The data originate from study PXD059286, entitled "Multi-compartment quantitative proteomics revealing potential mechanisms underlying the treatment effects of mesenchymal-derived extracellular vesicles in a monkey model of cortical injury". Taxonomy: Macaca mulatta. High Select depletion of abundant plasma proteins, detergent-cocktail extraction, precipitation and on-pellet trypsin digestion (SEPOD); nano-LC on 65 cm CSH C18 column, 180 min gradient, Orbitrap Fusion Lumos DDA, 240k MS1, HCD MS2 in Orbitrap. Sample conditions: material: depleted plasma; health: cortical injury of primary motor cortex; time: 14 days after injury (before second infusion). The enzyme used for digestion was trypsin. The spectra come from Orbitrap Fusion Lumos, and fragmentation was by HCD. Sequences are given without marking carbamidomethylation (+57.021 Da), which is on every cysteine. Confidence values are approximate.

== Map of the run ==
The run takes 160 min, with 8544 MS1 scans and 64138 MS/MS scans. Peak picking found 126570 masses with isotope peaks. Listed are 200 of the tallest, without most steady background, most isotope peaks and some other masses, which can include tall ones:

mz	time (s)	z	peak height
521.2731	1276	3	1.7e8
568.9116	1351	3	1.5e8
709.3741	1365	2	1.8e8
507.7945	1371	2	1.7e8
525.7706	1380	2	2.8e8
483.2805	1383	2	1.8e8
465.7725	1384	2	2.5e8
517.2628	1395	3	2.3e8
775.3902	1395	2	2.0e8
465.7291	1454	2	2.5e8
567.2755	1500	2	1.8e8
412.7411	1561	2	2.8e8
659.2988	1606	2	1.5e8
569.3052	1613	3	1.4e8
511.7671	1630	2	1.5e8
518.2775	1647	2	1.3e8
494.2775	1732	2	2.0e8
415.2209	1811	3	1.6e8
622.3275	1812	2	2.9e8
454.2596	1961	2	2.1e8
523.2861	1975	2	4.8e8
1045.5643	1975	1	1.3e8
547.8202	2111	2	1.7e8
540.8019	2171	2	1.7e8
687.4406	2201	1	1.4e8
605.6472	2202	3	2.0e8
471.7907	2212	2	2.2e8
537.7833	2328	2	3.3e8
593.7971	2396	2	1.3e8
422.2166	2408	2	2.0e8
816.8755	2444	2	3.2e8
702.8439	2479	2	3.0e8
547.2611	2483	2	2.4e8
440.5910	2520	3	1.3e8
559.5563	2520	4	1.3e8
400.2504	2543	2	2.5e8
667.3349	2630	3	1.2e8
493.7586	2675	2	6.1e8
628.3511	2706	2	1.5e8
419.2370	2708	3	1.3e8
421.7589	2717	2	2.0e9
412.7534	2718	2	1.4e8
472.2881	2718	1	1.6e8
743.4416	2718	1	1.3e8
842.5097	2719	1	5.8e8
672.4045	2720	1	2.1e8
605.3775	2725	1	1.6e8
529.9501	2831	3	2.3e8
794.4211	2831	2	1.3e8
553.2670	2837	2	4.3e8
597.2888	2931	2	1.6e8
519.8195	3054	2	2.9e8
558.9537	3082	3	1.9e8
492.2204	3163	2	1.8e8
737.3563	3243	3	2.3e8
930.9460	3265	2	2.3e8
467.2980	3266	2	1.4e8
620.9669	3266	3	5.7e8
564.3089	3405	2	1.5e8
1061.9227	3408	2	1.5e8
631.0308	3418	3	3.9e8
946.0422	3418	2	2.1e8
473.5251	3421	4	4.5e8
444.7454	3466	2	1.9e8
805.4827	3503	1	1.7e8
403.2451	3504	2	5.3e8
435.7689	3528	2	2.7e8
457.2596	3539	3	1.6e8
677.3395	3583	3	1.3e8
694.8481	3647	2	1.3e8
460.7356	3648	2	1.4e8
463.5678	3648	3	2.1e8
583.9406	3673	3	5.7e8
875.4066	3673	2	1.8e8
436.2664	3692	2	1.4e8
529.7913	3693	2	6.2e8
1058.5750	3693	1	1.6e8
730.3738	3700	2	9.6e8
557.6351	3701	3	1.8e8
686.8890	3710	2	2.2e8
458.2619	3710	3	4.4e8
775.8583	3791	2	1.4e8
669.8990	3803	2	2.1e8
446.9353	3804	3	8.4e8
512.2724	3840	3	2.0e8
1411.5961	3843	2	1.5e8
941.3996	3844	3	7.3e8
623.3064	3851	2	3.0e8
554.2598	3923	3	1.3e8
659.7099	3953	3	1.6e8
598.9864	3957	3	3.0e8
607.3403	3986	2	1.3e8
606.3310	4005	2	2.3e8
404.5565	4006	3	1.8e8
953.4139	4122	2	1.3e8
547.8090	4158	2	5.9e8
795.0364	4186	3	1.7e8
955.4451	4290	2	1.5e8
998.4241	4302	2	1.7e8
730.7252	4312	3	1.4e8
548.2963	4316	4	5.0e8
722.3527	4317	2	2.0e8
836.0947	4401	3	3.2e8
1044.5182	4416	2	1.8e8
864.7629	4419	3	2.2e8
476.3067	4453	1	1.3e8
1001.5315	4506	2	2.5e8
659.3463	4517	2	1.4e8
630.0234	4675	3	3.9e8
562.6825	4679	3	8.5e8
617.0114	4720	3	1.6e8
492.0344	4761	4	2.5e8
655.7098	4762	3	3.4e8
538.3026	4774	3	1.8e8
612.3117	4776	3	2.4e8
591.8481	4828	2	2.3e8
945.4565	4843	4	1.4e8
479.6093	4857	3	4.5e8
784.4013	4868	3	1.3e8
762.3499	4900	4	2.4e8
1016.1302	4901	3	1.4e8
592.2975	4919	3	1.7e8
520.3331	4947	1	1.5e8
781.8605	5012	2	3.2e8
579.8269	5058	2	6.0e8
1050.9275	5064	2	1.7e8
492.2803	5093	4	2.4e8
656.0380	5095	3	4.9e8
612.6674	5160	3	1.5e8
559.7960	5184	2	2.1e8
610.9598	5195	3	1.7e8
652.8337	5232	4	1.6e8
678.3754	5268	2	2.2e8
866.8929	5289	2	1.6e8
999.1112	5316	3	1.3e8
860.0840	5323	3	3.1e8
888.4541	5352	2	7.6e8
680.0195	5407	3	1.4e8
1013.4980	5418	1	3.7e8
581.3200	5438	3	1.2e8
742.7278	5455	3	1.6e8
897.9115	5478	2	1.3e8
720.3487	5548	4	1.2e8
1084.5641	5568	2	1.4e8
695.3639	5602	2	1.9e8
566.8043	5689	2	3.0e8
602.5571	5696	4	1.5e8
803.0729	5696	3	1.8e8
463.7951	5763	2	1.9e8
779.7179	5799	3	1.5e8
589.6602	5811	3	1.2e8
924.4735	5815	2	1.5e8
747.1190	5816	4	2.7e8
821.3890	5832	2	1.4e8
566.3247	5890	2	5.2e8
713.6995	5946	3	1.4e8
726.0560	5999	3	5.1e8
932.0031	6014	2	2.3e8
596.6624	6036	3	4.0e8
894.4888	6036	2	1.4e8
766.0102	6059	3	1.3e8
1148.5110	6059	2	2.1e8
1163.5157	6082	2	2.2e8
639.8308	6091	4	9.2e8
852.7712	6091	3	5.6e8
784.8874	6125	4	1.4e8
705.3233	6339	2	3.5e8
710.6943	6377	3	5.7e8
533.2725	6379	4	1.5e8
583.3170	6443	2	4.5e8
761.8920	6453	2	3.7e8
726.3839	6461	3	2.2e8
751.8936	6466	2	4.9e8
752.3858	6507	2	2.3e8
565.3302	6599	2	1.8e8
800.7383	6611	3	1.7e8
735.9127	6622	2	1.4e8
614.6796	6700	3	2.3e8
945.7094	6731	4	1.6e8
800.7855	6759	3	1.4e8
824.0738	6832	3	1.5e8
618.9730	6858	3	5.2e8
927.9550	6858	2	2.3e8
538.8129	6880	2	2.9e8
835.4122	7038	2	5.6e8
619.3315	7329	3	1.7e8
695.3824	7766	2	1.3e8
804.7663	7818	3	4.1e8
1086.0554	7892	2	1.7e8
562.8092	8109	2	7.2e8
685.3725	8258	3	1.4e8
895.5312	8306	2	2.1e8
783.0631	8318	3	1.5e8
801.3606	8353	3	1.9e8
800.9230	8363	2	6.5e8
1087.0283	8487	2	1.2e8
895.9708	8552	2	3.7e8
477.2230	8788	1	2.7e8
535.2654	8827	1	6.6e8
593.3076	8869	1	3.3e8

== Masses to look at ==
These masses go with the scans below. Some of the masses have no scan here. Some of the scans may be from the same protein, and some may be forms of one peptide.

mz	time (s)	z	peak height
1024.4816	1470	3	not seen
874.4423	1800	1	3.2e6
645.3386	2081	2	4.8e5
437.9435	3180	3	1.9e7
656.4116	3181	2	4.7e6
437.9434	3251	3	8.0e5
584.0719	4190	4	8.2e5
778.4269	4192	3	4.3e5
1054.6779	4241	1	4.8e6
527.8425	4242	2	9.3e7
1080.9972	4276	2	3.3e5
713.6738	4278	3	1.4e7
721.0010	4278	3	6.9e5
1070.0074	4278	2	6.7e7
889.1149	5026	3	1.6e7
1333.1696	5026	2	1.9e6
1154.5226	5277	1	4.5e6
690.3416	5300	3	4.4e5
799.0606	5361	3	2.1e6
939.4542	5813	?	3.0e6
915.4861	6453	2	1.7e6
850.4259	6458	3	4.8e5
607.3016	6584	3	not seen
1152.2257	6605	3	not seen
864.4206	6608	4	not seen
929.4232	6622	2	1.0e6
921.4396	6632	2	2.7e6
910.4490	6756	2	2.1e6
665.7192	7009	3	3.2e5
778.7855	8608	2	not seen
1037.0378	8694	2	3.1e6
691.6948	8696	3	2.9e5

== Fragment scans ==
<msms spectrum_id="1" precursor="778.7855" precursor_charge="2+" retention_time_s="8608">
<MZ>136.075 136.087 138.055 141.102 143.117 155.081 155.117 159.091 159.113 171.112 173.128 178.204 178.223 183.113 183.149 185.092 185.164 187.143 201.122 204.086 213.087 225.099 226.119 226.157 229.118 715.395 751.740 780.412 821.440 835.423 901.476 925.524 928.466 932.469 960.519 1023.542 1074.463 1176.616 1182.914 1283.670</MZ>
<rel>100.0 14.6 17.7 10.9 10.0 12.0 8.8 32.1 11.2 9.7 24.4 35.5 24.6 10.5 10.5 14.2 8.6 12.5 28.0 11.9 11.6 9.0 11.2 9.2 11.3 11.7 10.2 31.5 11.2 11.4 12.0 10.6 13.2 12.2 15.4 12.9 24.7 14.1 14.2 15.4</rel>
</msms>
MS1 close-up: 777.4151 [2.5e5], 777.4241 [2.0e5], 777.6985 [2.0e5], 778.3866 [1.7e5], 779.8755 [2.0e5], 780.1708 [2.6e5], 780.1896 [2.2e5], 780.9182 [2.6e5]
Annotation: nothing assigned
ID: no reliable match

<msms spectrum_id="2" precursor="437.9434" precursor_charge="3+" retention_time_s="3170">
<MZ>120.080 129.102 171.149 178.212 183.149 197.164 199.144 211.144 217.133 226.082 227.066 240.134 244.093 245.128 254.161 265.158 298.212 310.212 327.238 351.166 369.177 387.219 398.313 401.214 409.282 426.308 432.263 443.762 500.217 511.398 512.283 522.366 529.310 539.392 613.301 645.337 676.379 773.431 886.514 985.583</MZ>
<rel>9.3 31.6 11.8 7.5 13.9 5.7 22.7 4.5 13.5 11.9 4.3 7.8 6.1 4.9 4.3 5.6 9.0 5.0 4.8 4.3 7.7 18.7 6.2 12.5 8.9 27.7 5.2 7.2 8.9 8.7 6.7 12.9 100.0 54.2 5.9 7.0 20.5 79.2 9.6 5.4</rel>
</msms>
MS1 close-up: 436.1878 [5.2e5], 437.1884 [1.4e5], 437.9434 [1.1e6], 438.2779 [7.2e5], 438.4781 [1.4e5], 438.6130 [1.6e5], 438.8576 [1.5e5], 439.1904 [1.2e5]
Annotation: y4 529.310, y4^2+ 265.158, y5 +F 676.379, y6 +P 773.431, y6^2+ 387.219, y7 +L 886.514, y7^2+ 443.762, y8 +V 985.583, b3 +KVV 327.238, b4 +V 426.308, b5 +L 539.392, y1-H2O 129.102, y4-NH3 512.283, b2-NH3 211.144, b3-NH3 310.212, b4-NH3 409.282, b5-NH3 522.366, a4 398.313, a5 511.398, int. VV-CO 171.149, int. VV 199.144, int. PF-CO 217.133, int. PF 245.128, int. PR 254.161, int. VVV 298.212, immonium F 120.080
ID: KVVVLPFPREK (99%)
From: Cystatin fetuin-B-type domain-containing protein (EGK_11810, G7MJ29)

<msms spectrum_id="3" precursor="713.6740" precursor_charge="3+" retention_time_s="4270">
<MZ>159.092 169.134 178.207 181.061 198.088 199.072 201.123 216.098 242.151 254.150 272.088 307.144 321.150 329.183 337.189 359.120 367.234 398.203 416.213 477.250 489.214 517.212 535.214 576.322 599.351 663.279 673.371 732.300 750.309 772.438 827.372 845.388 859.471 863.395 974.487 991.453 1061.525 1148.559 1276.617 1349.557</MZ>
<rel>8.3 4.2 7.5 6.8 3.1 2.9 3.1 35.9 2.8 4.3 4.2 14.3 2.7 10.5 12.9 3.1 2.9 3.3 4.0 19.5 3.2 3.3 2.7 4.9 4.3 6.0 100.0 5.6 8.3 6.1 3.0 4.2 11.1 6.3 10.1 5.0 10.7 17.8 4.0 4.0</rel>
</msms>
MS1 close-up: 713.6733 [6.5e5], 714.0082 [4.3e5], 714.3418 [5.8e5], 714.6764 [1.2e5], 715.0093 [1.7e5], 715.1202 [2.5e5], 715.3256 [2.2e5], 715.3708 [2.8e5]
Annotation: y2 +CK 307.144, y4 +GL 477.250, y5 +V 576.322, y6 +P 673.371, y6^2+ 337.189, y7 +V 772.438, y8 +S 859.471, y10 +SD 1061.525, y11 +S 1148.559, y12 +Q 1276.617, b2 +SQ 216.098, b3 +I 329.183, b4 +S 416.213, b6 +SC 663.279, b7 +S 750.309, b8 +L 863.395, b9 +Q 991.453, b2-H2O 198.088, b2-NH3 199.072, b4-H2O 398.203, b7-H2O 732.300, b8-H2O 845.388, b13-H2O 1349.557, int. IS 201.123, int. QI 242.151, int. PVG 254.150, int. PVGL 367.234, int. CSLQ 489.214
ID: SQISSCSLQSSDSVPVGLCK (99%)
From: Cystatin fetuin-B-type domain-containing protein (EGK_11810, G7MJ29)

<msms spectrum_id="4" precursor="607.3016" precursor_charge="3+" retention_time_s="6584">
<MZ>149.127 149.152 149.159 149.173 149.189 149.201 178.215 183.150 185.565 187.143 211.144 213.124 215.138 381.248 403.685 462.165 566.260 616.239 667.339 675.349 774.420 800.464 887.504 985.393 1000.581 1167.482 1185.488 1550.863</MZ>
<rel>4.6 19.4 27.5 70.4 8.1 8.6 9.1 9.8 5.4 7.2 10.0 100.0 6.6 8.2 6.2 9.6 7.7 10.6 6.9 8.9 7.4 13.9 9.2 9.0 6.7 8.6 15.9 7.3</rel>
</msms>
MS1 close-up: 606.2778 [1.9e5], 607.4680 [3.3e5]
Annotation: y2 +PP 213.124, b4 462.165, b6 +PG 616.239, b12 1185.488, b12-H2O 1167.482, int. PGPAQD 566.260
ID: TAECPGPAQDASPLVLPP (60%)
From: Cystatin fetuin-B-type domain-containing protein (EGK_11810, G7MJ29), if the peptide is right

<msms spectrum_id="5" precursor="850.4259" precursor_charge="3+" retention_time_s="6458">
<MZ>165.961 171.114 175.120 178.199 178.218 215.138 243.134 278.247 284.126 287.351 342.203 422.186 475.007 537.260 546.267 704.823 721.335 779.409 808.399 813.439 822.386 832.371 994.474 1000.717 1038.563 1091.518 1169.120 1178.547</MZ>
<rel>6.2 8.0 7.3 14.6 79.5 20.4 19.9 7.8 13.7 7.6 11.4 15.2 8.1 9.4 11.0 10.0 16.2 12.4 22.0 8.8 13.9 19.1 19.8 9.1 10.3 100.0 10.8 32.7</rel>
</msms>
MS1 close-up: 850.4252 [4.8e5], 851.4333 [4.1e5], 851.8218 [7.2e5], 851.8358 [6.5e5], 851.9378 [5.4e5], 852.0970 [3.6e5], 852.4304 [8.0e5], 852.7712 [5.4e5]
Annotation: y1 +R 175.120, y3 +SC 422.186, y7 808.399, y9 +GE 994.474, y10 +P 1091.518, y10^2+ 546.267, y11 +S 1178.547, b2 +EI 243.134, b3 +V 342.203, y10-H2O^2+ 537.260, a2 215.138, int. PGE 284.126
ID: EIVMTQSPATLSLSPGETATISCR (45%); else EIVMTQSPATLSLSPGETATLSCR (45%)
I/L variants: identical fragment masses.
From: IGKV3-40*01 (IGKV3-40, A0AA48SG69)

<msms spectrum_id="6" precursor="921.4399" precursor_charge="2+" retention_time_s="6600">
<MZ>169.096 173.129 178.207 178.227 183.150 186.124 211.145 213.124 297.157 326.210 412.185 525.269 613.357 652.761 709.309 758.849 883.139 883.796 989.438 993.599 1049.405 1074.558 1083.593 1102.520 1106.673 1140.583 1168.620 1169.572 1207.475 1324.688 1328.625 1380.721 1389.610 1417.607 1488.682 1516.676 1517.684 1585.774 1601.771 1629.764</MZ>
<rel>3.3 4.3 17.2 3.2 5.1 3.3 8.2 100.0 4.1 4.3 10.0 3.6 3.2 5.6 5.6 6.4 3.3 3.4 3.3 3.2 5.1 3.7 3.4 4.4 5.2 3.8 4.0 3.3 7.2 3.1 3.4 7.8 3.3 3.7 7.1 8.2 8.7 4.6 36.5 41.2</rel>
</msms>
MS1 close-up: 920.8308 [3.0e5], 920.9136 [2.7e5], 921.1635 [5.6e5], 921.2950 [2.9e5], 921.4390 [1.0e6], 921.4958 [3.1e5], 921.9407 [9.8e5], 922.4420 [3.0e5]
Annotation: y2 +PP 213.124, y3 +L 326.210, y14 1380.721, b10 1049.405, b12 +AS 1207.475, b14 +PL 1417.607, b15 +V 1516.676, b16 +L 1629.764, a14 1389.610, a15 1488.682, a16 1601.771, int. PA 169.096, int. PL-CO 183.150, int. PL 211.145, int. PAQ 297.157, b15 13C 1517.684
ID: TAECPGPAQDASPLVLPP and a sodium ion in place of a proton (+21.982 Da), position not fixed by the fragments (40%)
From: Cystatin fetuin-B-type domain-containing protein (EGK_11810, G7MJ29), if the peptide is right

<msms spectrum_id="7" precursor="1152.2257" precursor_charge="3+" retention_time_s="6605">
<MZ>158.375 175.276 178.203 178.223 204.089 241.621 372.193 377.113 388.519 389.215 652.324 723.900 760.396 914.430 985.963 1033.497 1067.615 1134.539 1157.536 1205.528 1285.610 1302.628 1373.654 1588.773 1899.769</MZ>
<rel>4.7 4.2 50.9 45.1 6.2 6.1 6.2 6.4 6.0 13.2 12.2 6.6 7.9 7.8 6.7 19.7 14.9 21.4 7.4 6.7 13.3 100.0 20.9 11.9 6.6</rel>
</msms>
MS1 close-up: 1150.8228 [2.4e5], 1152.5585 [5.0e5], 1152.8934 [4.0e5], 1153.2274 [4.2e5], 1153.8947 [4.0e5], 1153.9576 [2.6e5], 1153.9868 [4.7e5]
Annotation: y3 +NQK 389.215, y7 760.396, y10 +GSE 1033.497, y11 +T 1134.539, y13 +PA 1302.628, y14 +A 1373.654, y16 +SQ 1588.773, b9 1067.615, y3-NH3 372.193, y13-NH3 1285.610, int. TCD 377.113
ID: KPWEKLVSVTCDFFESQAPATGSENSAVNQK (90%)
From: Cystatin fetuin-B-type domain-containing protein (EGK_11810, G7MJ29)

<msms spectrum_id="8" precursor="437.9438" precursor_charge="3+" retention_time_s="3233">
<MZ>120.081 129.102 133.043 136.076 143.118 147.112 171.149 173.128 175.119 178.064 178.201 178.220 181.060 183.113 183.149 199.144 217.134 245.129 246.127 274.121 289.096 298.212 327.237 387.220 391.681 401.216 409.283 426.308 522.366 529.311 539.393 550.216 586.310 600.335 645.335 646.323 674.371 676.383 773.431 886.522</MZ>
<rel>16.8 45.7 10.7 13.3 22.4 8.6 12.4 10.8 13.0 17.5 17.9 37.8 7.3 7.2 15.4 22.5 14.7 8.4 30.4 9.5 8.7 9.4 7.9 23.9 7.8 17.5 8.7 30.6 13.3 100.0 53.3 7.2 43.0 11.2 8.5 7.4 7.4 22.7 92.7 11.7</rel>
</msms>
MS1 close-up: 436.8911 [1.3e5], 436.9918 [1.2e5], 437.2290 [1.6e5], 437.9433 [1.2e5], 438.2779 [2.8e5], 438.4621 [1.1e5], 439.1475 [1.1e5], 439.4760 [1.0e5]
The same precursor as scan 2. The peaks in common include scan 2's b3, b4, b5, y4, y5, y6, y6^2+ and y7.
Annotation: y1 +K 147.112, y4 +PRE 529.311, y5 +F 676.383, y6 +P 773.431, y6^2+ 387.220, y7 +L 886.522, b3 +KVV 327.237, b4 +V 426.308, b5 +L 539.393, y1-H2O 129.102, b4-NH3 409.283, b5-NH3 522.366, int. VV-CO 171.149, int. VV 199.144, int. PF-CO 217.134, int. PF 245.129, int. VVV 298.212, immonium F 120.081
ID: KVVVLPFPREK (99%)
From: Cystatin fetuin-B-type domain-containing protein (EGK_11810, G7MJ29)

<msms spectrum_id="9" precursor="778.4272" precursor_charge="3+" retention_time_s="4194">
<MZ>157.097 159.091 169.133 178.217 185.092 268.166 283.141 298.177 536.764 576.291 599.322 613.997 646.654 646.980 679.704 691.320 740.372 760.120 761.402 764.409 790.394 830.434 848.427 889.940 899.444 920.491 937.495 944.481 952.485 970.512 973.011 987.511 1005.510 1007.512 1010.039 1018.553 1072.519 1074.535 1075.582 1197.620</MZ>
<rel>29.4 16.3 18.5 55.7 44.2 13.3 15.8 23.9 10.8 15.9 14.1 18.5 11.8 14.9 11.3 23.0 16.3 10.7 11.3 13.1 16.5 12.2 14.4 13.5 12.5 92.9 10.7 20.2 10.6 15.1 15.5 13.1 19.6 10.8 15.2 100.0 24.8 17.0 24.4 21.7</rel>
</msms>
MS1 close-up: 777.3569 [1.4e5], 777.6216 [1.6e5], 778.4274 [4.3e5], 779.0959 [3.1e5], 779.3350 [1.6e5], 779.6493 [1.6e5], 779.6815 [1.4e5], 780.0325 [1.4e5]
Annotation: y7 764.409, y9 +ST 952.485, y17^2+ 920.491, y19^2+ +PV 1018.553, b2 +SP 185.092, b3 +L 298.177, b18^2+ 937.495, y8-NH3 848.427, y19-NH3^2+ 1010.039, a2 157.097
ID: SPLPVPHTRPVSLSTGSCVTIK (90%)
From: Galectin (LGALS17C, C4XVA1)
Likely interfering peptide: TSAGM(ox)RQPQLISRDWHGVPGQVDAAMAGR (4+), giving y6 576.291, y7 691.320, y8 790.394, y11 1072.519

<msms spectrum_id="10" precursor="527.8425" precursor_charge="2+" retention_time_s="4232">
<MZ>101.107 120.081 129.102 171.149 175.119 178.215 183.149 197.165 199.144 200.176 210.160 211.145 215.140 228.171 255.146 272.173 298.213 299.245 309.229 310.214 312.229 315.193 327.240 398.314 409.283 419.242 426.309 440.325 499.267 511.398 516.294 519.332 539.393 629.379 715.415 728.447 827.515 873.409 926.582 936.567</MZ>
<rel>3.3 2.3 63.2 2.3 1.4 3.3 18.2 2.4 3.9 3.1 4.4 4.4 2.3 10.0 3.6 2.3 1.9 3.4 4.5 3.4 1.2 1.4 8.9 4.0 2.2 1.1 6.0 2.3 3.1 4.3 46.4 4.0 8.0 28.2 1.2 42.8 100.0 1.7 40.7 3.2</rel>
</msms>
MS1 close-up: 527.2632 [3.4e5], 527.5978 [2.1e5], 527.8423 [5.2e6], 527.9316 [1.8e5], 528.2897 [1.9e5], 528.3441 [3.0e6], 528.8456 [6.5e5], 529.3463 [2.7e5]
Against scan 2, the neutral mass is about 257.14 Da lighter. Recurring here: scan 2's b3, b4 and b5. Moved by the same mass, divided by the ion's charge: scan 2's y4 to 272.173 (y2 here), y5 to 419.242 (y3 here), y6 to 516.294 (y4 here), y7 to 629.379 (y5 here), y7^2+ to 315.193 (y5^2+ here).
Annotation: y1 +R 175.119, y2 +P 272.173, y3 +F 419.242, y4 +P 516.294, y5 +L 629.379, y5^2+ 315.193, y6 +V 728.447, y7 +V 827.515, y8 +V 926.582, b2 +KV 228.171, b3 +V 327.240, b4 +V 426.309, b5 +L 539.393, y2-NH3 255.146, y4-NH3 499.267, b2-H2O 210.160, b2-NH3 211.145, b3-H2O 309.229, b3-NH3 310.214, b4-NH3 409.283, a1 101.107, a2 200.176, a3 299.245, a4 398.314, a5 511.398, precursor-NH3^2+ 519.332, int. VV-CO 171.149, int. VV 199.144, int. VVV 298.213, int. VVL 312.229, immonium F 120.081
ID: KVVVLPFPR (99%)
From: Cystatin fetuin-B-type domain-containing protein (EGK_11810, G7MJ29)

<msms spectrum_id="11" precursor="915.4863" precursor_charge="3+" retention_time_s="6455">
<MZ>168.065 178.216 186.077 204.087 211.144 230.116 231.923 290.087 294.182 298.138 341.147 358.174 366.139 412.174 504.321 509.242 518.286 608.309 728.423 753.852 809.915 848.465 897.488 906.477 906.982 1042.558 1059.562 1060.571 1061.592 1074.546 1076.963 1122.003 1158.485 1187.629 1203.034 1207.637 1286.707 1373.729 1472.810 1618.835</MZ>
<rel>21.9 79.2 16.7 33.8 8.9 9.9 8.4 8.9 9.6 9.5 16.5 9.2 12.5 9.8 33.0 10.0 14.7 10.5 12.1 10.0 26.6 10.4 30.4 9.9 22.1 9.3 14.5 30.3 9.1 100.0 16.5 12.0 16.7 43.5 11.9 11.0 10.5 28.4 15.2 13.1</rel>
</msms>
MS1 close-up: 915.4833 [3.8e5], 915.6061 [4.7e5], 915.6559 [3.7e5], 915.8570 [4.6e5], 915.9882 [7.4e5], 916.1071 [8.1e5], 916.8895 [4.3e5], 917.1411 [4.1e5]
Annotation: nothing assigned
ID: no confident match

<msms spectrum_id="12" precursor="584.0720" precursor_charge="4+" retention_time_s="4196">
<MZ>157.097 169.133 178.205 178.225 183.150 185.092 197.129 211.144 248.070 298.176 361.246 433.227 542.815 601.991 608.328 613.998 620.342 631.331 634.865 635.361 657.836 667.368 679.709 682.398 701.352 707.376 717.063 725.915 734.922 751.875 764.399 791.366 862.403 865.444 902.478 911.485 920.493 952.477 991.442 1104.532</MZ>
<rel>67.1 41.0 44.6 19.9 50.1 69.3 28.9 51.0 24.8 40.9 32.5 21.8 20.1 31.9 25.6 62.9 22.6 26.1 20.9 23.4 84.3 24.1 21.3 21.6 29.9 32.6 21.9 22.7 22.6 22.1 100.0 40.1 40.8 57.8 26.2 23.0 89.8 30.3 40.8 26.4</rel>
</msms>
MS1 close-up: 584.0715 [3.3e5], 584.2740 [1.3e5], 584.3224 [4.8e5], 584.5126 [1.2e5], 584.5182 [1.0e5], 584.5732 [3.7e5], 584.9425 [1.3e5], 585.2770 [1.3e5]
The same neutral mass as scan 9, in a different charge state and at about the same time. The peaks in common include scan 9's b2, b3, y7, y9 and y17^2+.
Annotation: y3 +TIK 361.246, y5 +CV 620.342, y6 +S 707.376, y7 +G 764.399, y8 +T 865.444, y8^2+ 433.227, y9 +S 952.477, y17^2+ 920.493, y17^3+ 613.998, y20^3+ +LPV 717.063, b2 +SP 185.092, b3 +L 298.176, b12^2+ 634.865, b14^2+ +LS 734.922, y17-H2O^2+ 911.485, b13-H2O^2+ 682.398, b14-H2O^2+ 725.915, a2 157.097, int. PV-CO 169.133, int. PL-CO 183.150, int. PV 197.129, int. PL 211.144, b12^2+ 13C 635.361
ID: SPLPVPHTRPVSLSTGSCVTIK (90%)
From: Galectin (LGALS17C, C4XVA1)
Likely interfering peptide: CSTSPLLEACTFHRA (3+), giving b2 248.070, y5 631.331, y6 791.366, y7 862.403, y8 991.442, y9 1104.532

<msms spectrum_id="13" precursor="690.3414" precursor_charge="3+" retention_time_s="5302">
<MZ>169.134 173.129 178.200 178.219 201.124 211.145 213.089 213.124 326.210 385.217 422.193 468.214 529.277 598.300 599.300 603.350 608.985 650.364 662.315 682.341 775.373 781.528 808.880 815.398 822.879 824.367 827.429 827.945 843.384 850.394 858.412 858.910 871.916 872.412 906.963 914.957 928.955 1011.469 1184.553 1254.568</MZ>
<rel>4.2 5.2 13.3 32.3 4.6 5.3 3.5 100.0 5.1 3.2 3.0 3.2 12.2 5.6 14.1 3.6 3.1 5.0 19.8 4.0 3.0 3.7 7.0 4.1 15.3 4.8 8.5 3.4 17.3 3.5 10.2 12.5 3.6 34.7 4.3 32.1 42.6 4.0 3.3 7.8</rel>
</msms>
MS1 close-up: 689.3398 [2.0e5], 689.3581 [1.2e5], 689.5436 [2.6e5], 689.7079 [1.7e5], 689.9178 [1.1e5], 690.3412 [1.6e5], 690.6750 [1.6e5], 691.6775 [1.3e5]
Annotation: y2 +PP 213.124, y3 +L 326.210, b5 529.277, b8 +CPG 843.384, b8^2+ 422.193, b10 +PA 1011.469, b16^2+ 822.879, b17^2+ +V 872.412, b18^2+ +L 928.955, int. PL 211.145
ID: ARTAECPGPAQDASPLVLPP with a sodium ion in place of a proton (+21.982 Da) (unlocalised) (40%)
From: Cystatin fetuin-B-type domain-containing protein (EGK_11810, G7MJ29), if the peptide is right

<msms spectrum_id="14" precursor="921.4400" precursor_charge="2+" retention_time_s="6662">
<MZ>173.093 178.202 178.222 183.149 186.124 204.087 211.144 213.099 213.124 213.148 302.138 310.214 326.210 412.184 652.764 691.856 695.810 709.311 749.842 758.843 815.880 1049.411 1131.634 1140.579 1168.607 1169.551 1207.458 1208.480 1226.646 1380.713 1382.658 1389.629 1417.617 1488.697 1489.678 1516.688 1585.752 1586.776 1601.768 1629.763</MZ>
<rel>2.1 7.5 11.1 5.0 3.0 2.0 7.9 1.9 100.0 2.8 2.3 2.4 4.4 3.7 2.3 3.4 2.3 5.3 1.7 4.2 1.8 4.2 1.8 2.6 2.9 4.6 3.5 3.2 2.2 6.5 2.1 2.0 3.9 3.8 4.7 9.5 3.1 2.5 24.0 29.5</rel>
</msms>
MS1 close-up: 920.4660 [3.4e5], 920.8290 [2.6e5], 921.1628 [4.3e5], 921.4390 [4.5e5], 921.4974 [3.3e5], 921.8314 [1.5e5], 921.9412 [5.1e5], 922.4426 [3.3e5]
Annotation: y2 +PP 213.124, y3 +L 326.210, y12 1226.646, y14 +PG 1380.713, b2 +TA 173.093, b3 +E 302.138, b10 1049.411, b12 +AS 1207.458, b14 +PL 1417.617, b15 +V 1516.688, b16 +L 1629.763, a16 1601.768, int. PL-CO 183.149, int. PL 211.144, int. PLV 310.214
ID: TAECPGPAQDASPLVLPP + a sodium ion in place of a proton (+21.982 Da) (site open) (90%)
From: Cystatin fetuin-B-type domain-containing protein (EGK_11810, G7MJ29)

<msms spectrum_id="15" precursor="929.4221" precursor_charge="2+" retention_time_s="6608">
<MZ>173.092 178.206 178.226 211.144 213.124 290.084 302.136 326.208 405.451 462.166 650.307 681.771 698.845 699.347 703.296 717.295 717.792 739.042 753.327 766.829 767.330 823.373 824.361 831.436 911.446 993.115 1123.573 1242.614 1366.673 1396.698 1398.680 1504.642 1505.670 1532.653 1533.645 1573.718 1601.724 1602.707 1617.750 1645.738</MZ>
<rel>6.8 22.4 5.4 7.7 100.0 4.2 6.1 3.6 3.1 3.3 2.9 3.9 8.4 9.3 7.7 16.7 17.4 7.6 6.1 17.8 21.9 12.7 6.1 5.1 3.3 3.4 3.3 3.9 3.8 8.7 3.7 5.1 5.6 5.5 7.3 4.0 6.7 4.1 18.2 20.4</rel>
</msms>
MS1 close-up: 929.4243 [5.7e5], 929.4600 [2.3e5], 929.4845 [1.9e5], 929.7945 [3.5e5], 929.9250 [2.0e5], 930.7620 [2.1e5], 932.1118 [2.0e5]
Annotation: y2 +PP 213.124, y3 +L 326.208, y12 1242.614, y14 +PG 1396.698, b2 +TA 173.092, b3 +E 302.136, b4 +C 462.166, b15 1532.653, b16 +L 1645.738, a15 1504.642, b15 13C 1533.645
ID: TAECPGPAQDASPLVLPP with a calcium ion in place of two protons (+37.947 Da) (unlocalised) (40%)
From: Cystatin fetuin-B-type domain-containing protein (EGK_11810, G7MJ29), if the peptide is right

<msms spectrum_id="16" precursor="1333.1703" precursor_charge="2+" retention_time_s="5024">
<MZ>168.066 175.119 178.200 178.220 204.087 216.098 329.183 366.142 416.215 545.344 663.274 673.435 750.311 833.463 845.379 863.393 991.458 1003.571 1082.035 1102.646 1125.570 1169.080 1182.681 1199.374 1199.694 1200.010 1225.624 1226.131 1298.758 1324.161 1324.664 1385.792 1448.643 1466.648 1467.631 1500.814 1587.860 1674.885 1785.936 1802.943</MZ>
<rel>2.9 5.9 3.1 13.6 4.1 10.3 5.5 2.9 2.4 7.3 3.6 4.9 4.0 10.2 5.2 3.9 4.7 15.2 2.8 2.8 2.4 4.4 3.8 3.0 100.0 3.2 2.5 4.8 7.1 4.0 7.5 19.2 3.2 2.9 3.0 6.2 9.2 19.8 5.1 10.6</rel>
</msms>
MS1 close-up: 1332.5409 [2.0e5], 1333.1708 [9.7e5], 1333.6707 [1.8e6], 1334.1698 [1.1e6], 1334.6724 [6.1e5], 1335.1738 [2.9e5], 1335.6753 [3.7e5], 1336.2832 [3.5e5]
Relative to scan 3, the neutral mass is about 526.33 Da heavier. Recurring here: scan 3's b2, b3, b4, b6, b7, b8 and b9. Shifted by that mass: that scan's y2 to 833.463 (y7 here), y4 to 1003.571 (y9 here), y5 to 1102.646 (y10 here), y6 to 1199.694 (y11 here), y7 to 1298.758 (y12 here).
Annotation: y1 +R 175.119, y5 545.344, y6 +K 673.435, y7 +C 833.463, y9 +GL 1003.571, y10 +V 1102.646, y11 +P 1199.694, y12 +V 1298.758, y13 +S 1385.792, y14 +D 1500.814, y15 +S 1587.860, y16 +S 1674.885, y17 +Q 1802.943, y20^2+ +CSL 1082.035, y21^2+ +S 1125.570, y22^2+ +S 1169.080, y23^2+ +I 1225.624, b2 +SQ 216.098, b3 +I 329.183, b4 +S 416.215, b6 +SC 663.274, b7 +S 750.311, b8 +L 863.393, b9 +Q 991.458, b14 1466.648, y11-NH3 1182.681, y17-NH3 1785.936, b8-H2O 845.379, b14-H2O 1448.643, precursor-H2O^2+ 1324.161, precursor-NH3^2+ 1324.664, y23^2+ 13C 1226.131
ID: SQISSCSLQSSDSVPVGLCKGSLIR (99%)
From: Cystatin fetuin-B-type domain-containing protein (EGK_11810, G7MJ29)

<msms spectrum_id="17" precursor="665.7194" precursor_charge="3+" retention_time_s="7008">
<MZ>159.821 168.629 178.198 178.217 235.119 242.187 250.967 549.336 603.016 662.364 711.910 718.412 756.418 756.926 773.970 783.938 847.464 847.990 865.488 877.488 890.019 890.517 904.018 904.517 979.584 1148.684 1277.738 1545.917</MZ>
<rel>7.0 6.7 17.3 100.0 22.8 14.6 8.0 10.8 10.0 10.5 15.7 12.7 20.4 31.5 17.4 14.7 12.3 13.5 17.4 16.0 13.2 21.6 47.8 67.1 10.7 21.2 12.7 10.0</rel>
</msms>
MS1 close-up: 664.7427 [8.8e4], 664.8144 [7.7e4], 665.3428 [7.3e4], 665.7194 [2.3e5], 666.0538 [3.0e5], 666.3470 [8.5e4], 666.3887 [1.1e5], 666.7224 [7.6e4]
Annotation: y7 865.488, y10 +GLL 1148.684, y11 +E 1277.738, y13^2+ +PH 756.418, y15^2+ +LE 877.488, b2 +LK 242.187, b6 718.412, b7 +E 847.464, b13^2+ 773.970, b15^2+ +PY 904.018, y13^2+ 13C 756.926, b15^2+ 13C 904.517
ID: LKLEPHEGLLLRFPYVA (90%)
From: Amino acid transporter heavy chain SLC3A2 (EGK_06090, G7NCR8)

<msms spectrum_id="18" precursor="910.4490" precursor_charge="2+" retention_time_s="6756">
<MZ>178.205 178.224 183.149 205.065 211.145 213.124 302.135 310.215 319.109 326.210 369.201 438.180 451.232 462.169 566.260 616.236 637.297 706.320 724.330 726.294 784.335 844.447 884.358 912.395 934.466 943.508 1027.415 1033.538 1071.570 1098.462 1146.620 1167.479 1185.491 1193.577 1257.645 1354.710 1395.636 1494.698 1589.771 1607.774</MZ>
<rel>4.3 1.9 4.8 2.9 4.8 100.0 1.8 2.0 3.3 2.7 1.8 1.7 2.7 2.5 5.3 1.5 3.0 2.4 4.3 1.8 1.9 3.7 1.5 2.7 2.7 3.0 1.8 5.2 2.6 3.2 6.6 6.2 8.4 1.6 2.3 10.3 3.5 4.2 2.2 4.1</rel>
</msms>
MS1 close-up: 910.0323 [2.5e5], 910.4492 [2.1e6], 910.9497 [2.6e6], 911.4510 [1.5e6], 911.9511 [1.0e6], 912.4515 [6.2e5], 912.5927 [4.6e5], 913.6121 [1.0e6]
Against scan 14, this peptide measures about 21.98 Da lighter. The peaks in common include that scan's b3, y2 and y3. Moved by the same mass: scan 14's b10 to 1027.415, b12 to 1185.491, b14 to 1395.636, b15 to 1494.698, b16 to 1607.774.
Annotation: y2 +PP 213.124, y3 +L 326.210, b3 +TAE 302.135, b4 +C 462.169, b6 +PG 616.236, b8 +PA 784.335, b9 +Q 912.395, b10 +D 1027.415, b11 +A 1098.462, b12 +S 1185.491, b14 +PL 1395.636, b15 +V 1494.698, b16 +L 1607.774, b12-H2O 1167.479, b16-H2O 1589.771, int. PL-CO 183.149, int. PL 211.145, int. PLV 310.215, int. PGPAQ 451.232, int. PGPAQD 566.260
ID: TAECPGPAQDASPLVLPP (99%)
From: Cystatin fetuin-B-type domain-containing protein (EGK_11810, G7MJ29)

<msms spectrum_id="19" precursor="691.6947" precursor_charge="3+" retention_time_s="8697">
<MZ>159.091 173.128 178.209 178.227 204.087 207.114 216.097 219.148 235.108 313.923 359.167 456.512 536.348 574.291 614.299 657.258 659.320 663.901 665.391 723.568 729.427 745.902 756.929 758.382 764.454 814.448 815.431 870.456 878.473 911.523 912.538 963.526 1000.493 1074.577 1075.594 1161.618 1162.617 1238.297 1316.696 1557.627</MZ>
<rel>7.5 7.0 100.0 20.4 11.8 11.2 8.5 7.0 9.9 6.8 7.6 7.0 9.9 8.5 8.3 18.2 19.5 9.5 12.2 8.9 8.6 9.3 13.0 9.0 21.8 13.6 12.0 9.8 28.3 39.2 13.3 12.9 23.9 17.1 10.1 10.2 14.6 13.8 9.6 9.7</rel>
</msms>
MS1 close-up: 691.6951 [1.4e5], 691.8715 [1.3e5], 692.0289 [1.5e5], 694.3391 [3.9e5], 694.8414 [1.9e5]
Annotation: y4 536.348, y5 +E 665.391, y6 +V 764.454, y7 +F 911.523, y8 +Y 1074.577, y9 +S 1161.618, b6 659.320, b7 +V 758.382, immonium W 159.091, y9 13C 1162.617
ID: ASSQWVVGPSYFVEYLIK (90%)
From: Cystatin fetuin-B-type domain-containing protein (EGK_11810, G7MJ29)

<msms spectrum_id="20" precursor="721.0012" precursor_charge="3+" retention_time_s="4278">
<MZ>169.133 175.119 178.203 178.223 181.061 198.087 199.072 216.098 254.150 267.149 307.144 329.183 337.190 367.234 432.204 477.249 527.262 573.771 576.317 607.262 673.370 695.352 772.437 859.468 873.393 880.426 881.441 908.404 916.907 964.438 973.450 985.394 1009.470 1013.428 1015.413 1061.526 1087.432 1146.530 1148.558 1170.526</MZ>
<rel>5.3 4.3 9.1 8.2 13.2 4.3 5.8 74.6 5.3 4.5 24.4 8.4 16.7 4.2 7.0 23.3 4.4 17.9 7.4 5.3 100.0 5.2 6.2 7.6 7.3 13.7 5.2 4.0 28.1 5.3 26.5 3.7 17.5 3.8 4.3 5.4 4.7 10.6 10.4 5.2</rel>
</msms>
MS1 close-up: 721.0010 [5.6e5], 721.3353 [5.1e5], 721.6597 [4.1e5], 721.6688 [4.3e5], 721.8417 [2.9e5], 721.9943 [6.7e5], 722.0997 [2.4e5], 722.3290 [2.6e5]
Annotation: nothing assigned
ID: unassigned

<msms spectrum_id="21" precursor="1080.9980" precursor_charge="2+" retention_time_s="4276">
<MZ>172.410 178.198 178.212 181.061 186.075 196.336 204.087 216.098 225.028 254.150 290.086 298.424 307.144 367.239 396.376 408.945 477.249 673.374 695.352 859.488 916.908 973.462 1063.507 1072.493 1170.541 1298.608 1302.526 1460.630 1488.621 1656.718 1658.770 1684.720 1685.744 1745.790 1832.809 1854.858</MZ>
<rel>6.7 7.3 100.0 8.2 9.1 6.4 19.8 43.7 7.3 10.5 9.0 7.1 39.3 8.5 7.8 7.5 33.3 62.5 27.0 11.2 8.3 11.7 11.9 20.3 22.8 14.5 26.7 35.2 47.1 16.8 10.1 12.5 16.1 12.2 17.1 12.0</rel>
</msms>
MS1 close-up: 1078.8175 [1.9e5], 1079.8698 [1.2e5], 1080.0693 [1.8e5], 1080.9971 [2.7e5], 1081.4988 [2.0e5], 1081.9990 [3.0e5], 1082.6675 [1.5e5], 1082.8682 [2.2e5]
Against scan 3, this peptide measures about 21.98 Da heavier. The peaks in common include scan 3's b2, y2, y4, y6 and y8. Shifted by that mass: scan 3's y11 to 1170.541, y12 to 1298.608.
Annotation: y2 +CK 307.144, y4 +GL 477.249, y6 +PV 673.374, y8 +SV 859.488, y11 +SSD(na) 1170.541, y12 +Q 1298.608, y15 +CSL 1658.770, y16 +S 1745.790, y17 +S 1832.809, y17^2+ 916.908, y18^2+ +I 973.462, b2 +SQ 216.098, b12 1302.526, b14 +SV 1488.621, b16 +PV 1684.720, b18 +GL 1854.858, a14 1460.630, precursor-NH3^2+ 1072.493, int. PVG 254.150
ID: SQISSCSLQSSDSVPVGLCK + a sodium ion in place of a proton (+21.982 Da) (site open) (90%)
From: Cystatin fetuin-B-type domain-containing protein (EGK_11810, G7MJ29)

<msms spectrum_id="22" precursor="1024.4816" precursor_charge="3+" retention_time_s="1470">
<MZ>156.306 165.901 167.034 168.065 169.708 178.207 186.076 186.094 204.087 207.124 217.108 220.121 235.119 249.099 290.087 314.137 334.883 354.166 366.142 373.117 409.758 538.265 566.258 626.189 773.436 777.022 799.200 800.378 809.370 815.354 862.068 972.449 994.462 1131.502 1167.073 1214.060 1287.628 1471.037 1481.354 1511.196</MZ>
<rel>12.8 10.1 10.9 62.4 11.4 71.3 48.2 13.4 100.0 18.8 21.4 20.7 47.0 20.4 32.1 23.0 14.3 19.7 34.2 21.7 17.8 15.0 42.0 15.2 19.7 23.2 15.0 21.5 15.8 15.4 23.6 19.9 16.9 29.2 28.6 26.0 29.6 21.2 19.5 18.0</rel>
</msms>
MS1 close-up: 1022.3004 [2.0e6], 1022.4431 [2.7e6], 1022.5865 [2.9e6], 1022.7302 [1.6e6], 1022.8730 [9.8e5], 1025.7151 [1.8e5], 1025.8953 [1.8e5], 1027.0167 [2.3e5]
Annotation: nothing assigned
ID: unknown

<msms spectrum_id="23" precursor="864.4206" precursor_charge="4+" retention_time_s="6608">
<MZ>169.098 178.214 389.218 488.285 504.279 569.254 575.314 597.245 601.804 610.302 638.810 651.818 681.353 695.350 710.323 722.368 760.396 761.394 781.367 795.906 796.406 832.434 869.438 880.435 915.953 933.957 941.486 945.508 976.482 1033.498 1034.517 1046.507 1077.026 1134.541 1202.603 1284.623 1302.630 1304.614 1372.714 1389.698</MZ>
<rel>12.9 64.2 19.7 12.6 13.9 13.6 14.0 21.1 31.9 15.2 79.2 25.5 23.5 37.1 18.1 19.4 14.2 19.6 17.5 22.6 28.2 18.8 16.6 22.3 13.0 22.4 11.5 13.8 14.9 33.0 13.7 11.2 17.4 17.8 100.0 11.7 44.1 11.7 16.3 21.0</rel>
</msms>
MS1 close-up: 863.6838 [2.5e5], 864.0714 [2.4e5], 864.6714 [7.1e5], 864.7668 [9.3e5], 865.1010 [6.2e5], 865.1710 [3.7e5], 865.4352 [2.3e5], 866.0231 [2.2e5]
The same neutral mass as scan 7, at another charge and at about the same time. Recurring here: scan 7's y3, y7, y10, y11 and y13.
Annotation: y3 +NQK 389.218, y4 +V 488.285, y7 +NSA 760.396, y10 +GSE 1033.498, y11 +T 1134.541, y13 +PA 1302.630, y13^2+ 651.818, b12^2+ 722.368, b13^2+ +F 795.906, b14^2+ +F 869.438, b15^2+ +E 933.957, b18^2+ +SQA 1077.026, y13-H2O 1284.623, int. AP 169.098, b13^2+ 13C 796.406
ID: KPWEKLVSVTCDFFESQAPATGSENSAVNQK (90%)
From: Cystatin fetuin-B-type domain-containing protein (EGK_11810, G7MJ29)

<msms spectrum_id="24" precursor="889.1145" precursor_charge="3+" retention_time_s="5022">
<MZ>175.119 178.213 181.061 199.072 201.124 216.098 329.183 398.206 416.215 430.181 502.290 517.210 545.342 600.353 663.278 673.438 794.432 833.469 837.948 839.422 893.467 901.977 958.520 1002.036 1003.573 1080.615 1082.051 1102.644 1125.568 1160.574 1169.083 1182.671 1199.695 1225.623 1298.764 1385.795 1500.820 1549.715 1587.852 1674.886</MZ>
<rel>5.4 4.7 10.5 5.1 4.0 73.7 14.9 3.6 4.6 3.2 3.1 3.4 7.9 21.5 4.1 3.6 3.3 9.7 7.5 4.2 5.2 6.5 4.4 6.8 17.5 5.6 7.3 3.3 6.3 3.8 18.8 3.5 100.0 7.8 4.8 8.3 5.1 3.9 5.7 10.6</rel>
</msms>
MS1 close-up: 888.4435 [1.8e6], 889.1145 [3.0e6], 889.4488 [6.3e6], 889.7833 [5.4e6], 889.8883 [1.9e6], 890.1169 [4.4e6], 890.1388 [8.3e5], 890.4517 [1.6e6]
The same neutral mass as scan 16, in a different charge state and at about the same time. Shared peaks include that scan's y13, y14, y15, y16, y20^2+, y21^2+, y22^2+ and y23^2+.
Annotation: y1 +R 175.119, y5 545.342, y6 +K 673.438, y7 +C 833.469, y9 +GL 1003.573, y9^2+ 502.290, y10 +V 1102.644, y11 +P 1199.695, y11^2+ 600.353, y12 +V 1298.764, y13 +S 1385.795, y14 +D 1500.820, y15 +S 1587.852, y15^2+ 794.432, y16 +S 1674.886, y16^2+ 837.948, y17^2+ +Q 901.977, y18^2+ +L 958.520, y19^2+ +S 1002.036, y20^2+ +C 1082.051, y21^2+ +S 1125.568, y22^2+ +S 1169.083, y23^2+ +I 1225.623, b2 +SQ 216.098, b3 +I 329.183, b4 +S 416.215, b6 +SC 663.278, y11-NH3 1182.671, y17-NH3^2+ 893.467, y22-NH3^2+ 1160.574, b2-NH3 199.072, b4-H2O 398.206, int. IS 201.124
ID: SQISSCSLQSSDSVPVGLCKGSLIR (99%)
From: Cystatin fetuin-B-type domain-containing protein (EGK_11810, G7MJ29)

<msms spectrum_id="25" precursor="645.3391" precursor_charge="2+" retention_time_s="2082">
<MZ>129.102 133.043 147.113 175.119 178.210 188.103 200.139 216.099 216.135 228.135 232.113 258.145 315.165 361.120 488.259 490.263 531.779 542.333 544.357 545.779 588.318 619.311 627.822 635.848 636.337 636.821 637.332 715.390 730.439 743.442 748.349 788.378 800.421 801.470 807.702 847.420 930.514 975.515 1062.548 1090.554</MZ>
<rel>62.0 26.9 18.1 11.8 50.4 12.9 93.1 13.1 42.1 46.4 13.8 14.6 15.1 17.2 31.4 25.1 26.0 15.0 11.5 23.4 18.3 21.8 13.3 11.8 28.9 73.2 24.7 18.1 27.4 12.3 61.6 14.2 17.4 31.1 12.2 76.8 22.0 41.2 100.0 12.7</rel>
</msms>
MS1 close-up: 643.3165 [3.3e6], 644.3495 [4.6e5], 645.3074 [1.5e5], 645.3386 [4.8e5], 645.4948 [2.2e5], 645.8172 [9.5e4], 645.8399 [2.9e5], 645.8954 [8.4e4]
Annotation: y1 +K 147.113, y4 +SQQ 490.263, y5 +E 619.311, y6 +E 748.349, y7 +V 847.420, y8 +K 975.515, y8^2+ 488.259, y9 +S 1062.548, y9^2+ 531.779, y10^2+ +L 588.318, b2 +NL 228.135, b3 +S 315.165, b5 +KV 542.333, b7 +EE 800.421, y1-H2O 129.102, y2-NH3 258.145, a2 200.139, precursor-H2O^2+ 636.337, precursor-NH3^2+ 636.821, int. SQ-CO 188.103, int. SQ 216.099, int. SK 216.135
ID: NLSKVEESQQK (99%)
From: Cystatin fetuin-B-type domain-containing protein (EGK_11810, G7MJ29)

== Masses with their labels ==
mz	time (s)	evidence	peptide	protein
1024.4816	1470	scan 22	not assigned	-
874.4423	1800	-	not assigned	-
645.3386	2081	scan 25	NLSKVEESQQK	Cystatin fetuin-B-type domain-containing protein (G7MJ29)
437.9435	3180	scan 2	KVVVLPFPREK	Cystatin fetuin-B-type domain-containing protein (G7MJ29)
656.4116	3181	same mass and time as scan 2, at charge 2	KVVVLPFPREK	Cystatin fetuin-B-type domain-containing protein (G7MJ29)
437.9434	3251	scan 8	KVVVLPFPREK	Cystatin fetuin-B-type domain-containing protein (G7MJ29)
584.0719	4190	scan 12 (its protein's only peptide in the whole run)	SPLPVPHTRPVSLSTGSCVTIK	LGALS17C (rests on one peptide)
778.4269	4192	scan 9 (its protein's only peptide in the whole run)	SPLPVPHTRPVSLSTGSCVTIK	LGALS17C (rests on one peptide)
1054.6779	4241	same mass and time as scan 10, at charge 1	KVVVLPFPR	Cystatin fetuin-B-type domain-containing protein (G7MJ29)
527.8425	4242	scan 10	KVVVLPFPR	Cystatin fetuin-B-type domain-containing protein (G7MJ29)
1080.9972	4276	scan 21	SQISSCSLQSSDSVPVGLCK with a sodium ion in place of a proton (+21.982 Da) (unlocalised)	Cystatin fetuin-B-type domain-containing protein (G7MJ29)
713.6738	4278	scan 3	SQISSCSLQSSDSVPVGLCK	Cystatin fetuin-B-type domain-containing protein (G7MJ29)
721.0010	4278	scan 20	not assigned	-
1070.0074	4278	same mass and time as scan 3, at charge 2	SQISSCSLQSSDSVPVGLCK	Cystatin fetuin-B-type domain-containing protein (G7MJ29)
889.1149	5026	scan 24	SQISSCSLQSSDSVPVGLCKGSLIR	Cystatin fetuin-B-type domain-containing protein (G7MJ29)
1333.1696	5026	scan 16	SQISSCSLQSSDSVPVGLCKGSLIR	Cystatin fetuin-B-type domain-containing protein (G7MJ29)
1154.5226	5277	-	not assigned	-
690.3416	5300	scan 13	ARTAECPGPAQDASPLVLPP plus a sodium ion in place of a proton (+21.982 Da), site not determined (only a guess)	Cystatin fetuin-B-type domain-containing protein (G7MJ29), if the peptide is right
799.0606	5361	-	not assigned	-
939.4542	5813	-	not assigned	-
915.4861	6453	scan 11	not assigned	-
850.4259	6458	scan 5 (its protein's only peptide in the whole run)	EIVMTQSPATLSLSPGETATISCR (I or L uncertain)	IGKV3-40 (rests on one peptide)
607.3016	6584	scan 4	TAECPGPAQDASPLVLPP (uncertain)	Cystatin fetuin-B-type domain-containing protein (G7MJ29), if the peptide is right
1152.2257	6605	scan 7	KPWEKLVSVTCDFFESQAPATGSENSAVNQK	Cystatin fetuin-B-type domain-containing protein (G7MJ29)
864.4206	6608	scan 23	KPWEKLVSVTCDFFESQAPATGSENSAVNQK	Cystatin fetuin-B-type domain-containing protein (G7MJ29)
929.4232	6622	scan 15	TAECPGPAQDASPLVLPP and a calcium ion in place of two protons (+37.947 Da), position not fixed by the fragments (only a guess)	Cystatin fetuin-B-type domain-containing protein (G7MJ29), if the peptide is right
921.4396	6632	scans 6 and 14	TAECPGPAQDASPLVLPP plus a sodium ion in place of a proton (+21.982 Da), site not determined	Cystatin fetuin-B-type domain-containing protein (G7MJ29)
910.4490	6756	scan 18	TAECPGPAQDASPLVLPP	Cystatin fetuin-B-type domain-containing protein (G7MJ29)
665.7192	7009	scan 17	LKLEPHEGLLLRFPYVA	Amino acid transporter heavy chain SLC3A2 (G7NCR8)
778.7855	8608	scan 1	not assigned	-
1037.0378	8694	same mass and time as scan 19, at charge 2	ASSQWVVGPSYFVEYLIK	Cystatin fetuin-B-type domain-containing protein (G7MJ29)
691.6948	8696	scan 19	ASSQWVVGPSYFVEYLIK	Cystatin fetuin-B-type domain-containing protein (G7MJ29)

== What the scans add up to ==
- Scans 2, 3, 7, 8, 10, 14, 16, 18, 19, 21, 23, 24 and 25: 8 peptides of Cystatin fetuin-B-type domain-containing protein (EGK_11810, G7MJ29). These scans cover residues 195-212, 219-274, 277-287, 352-362 and 365-382 of its 382 residues. Scans 4, 6, 13 and 15 may belong here too.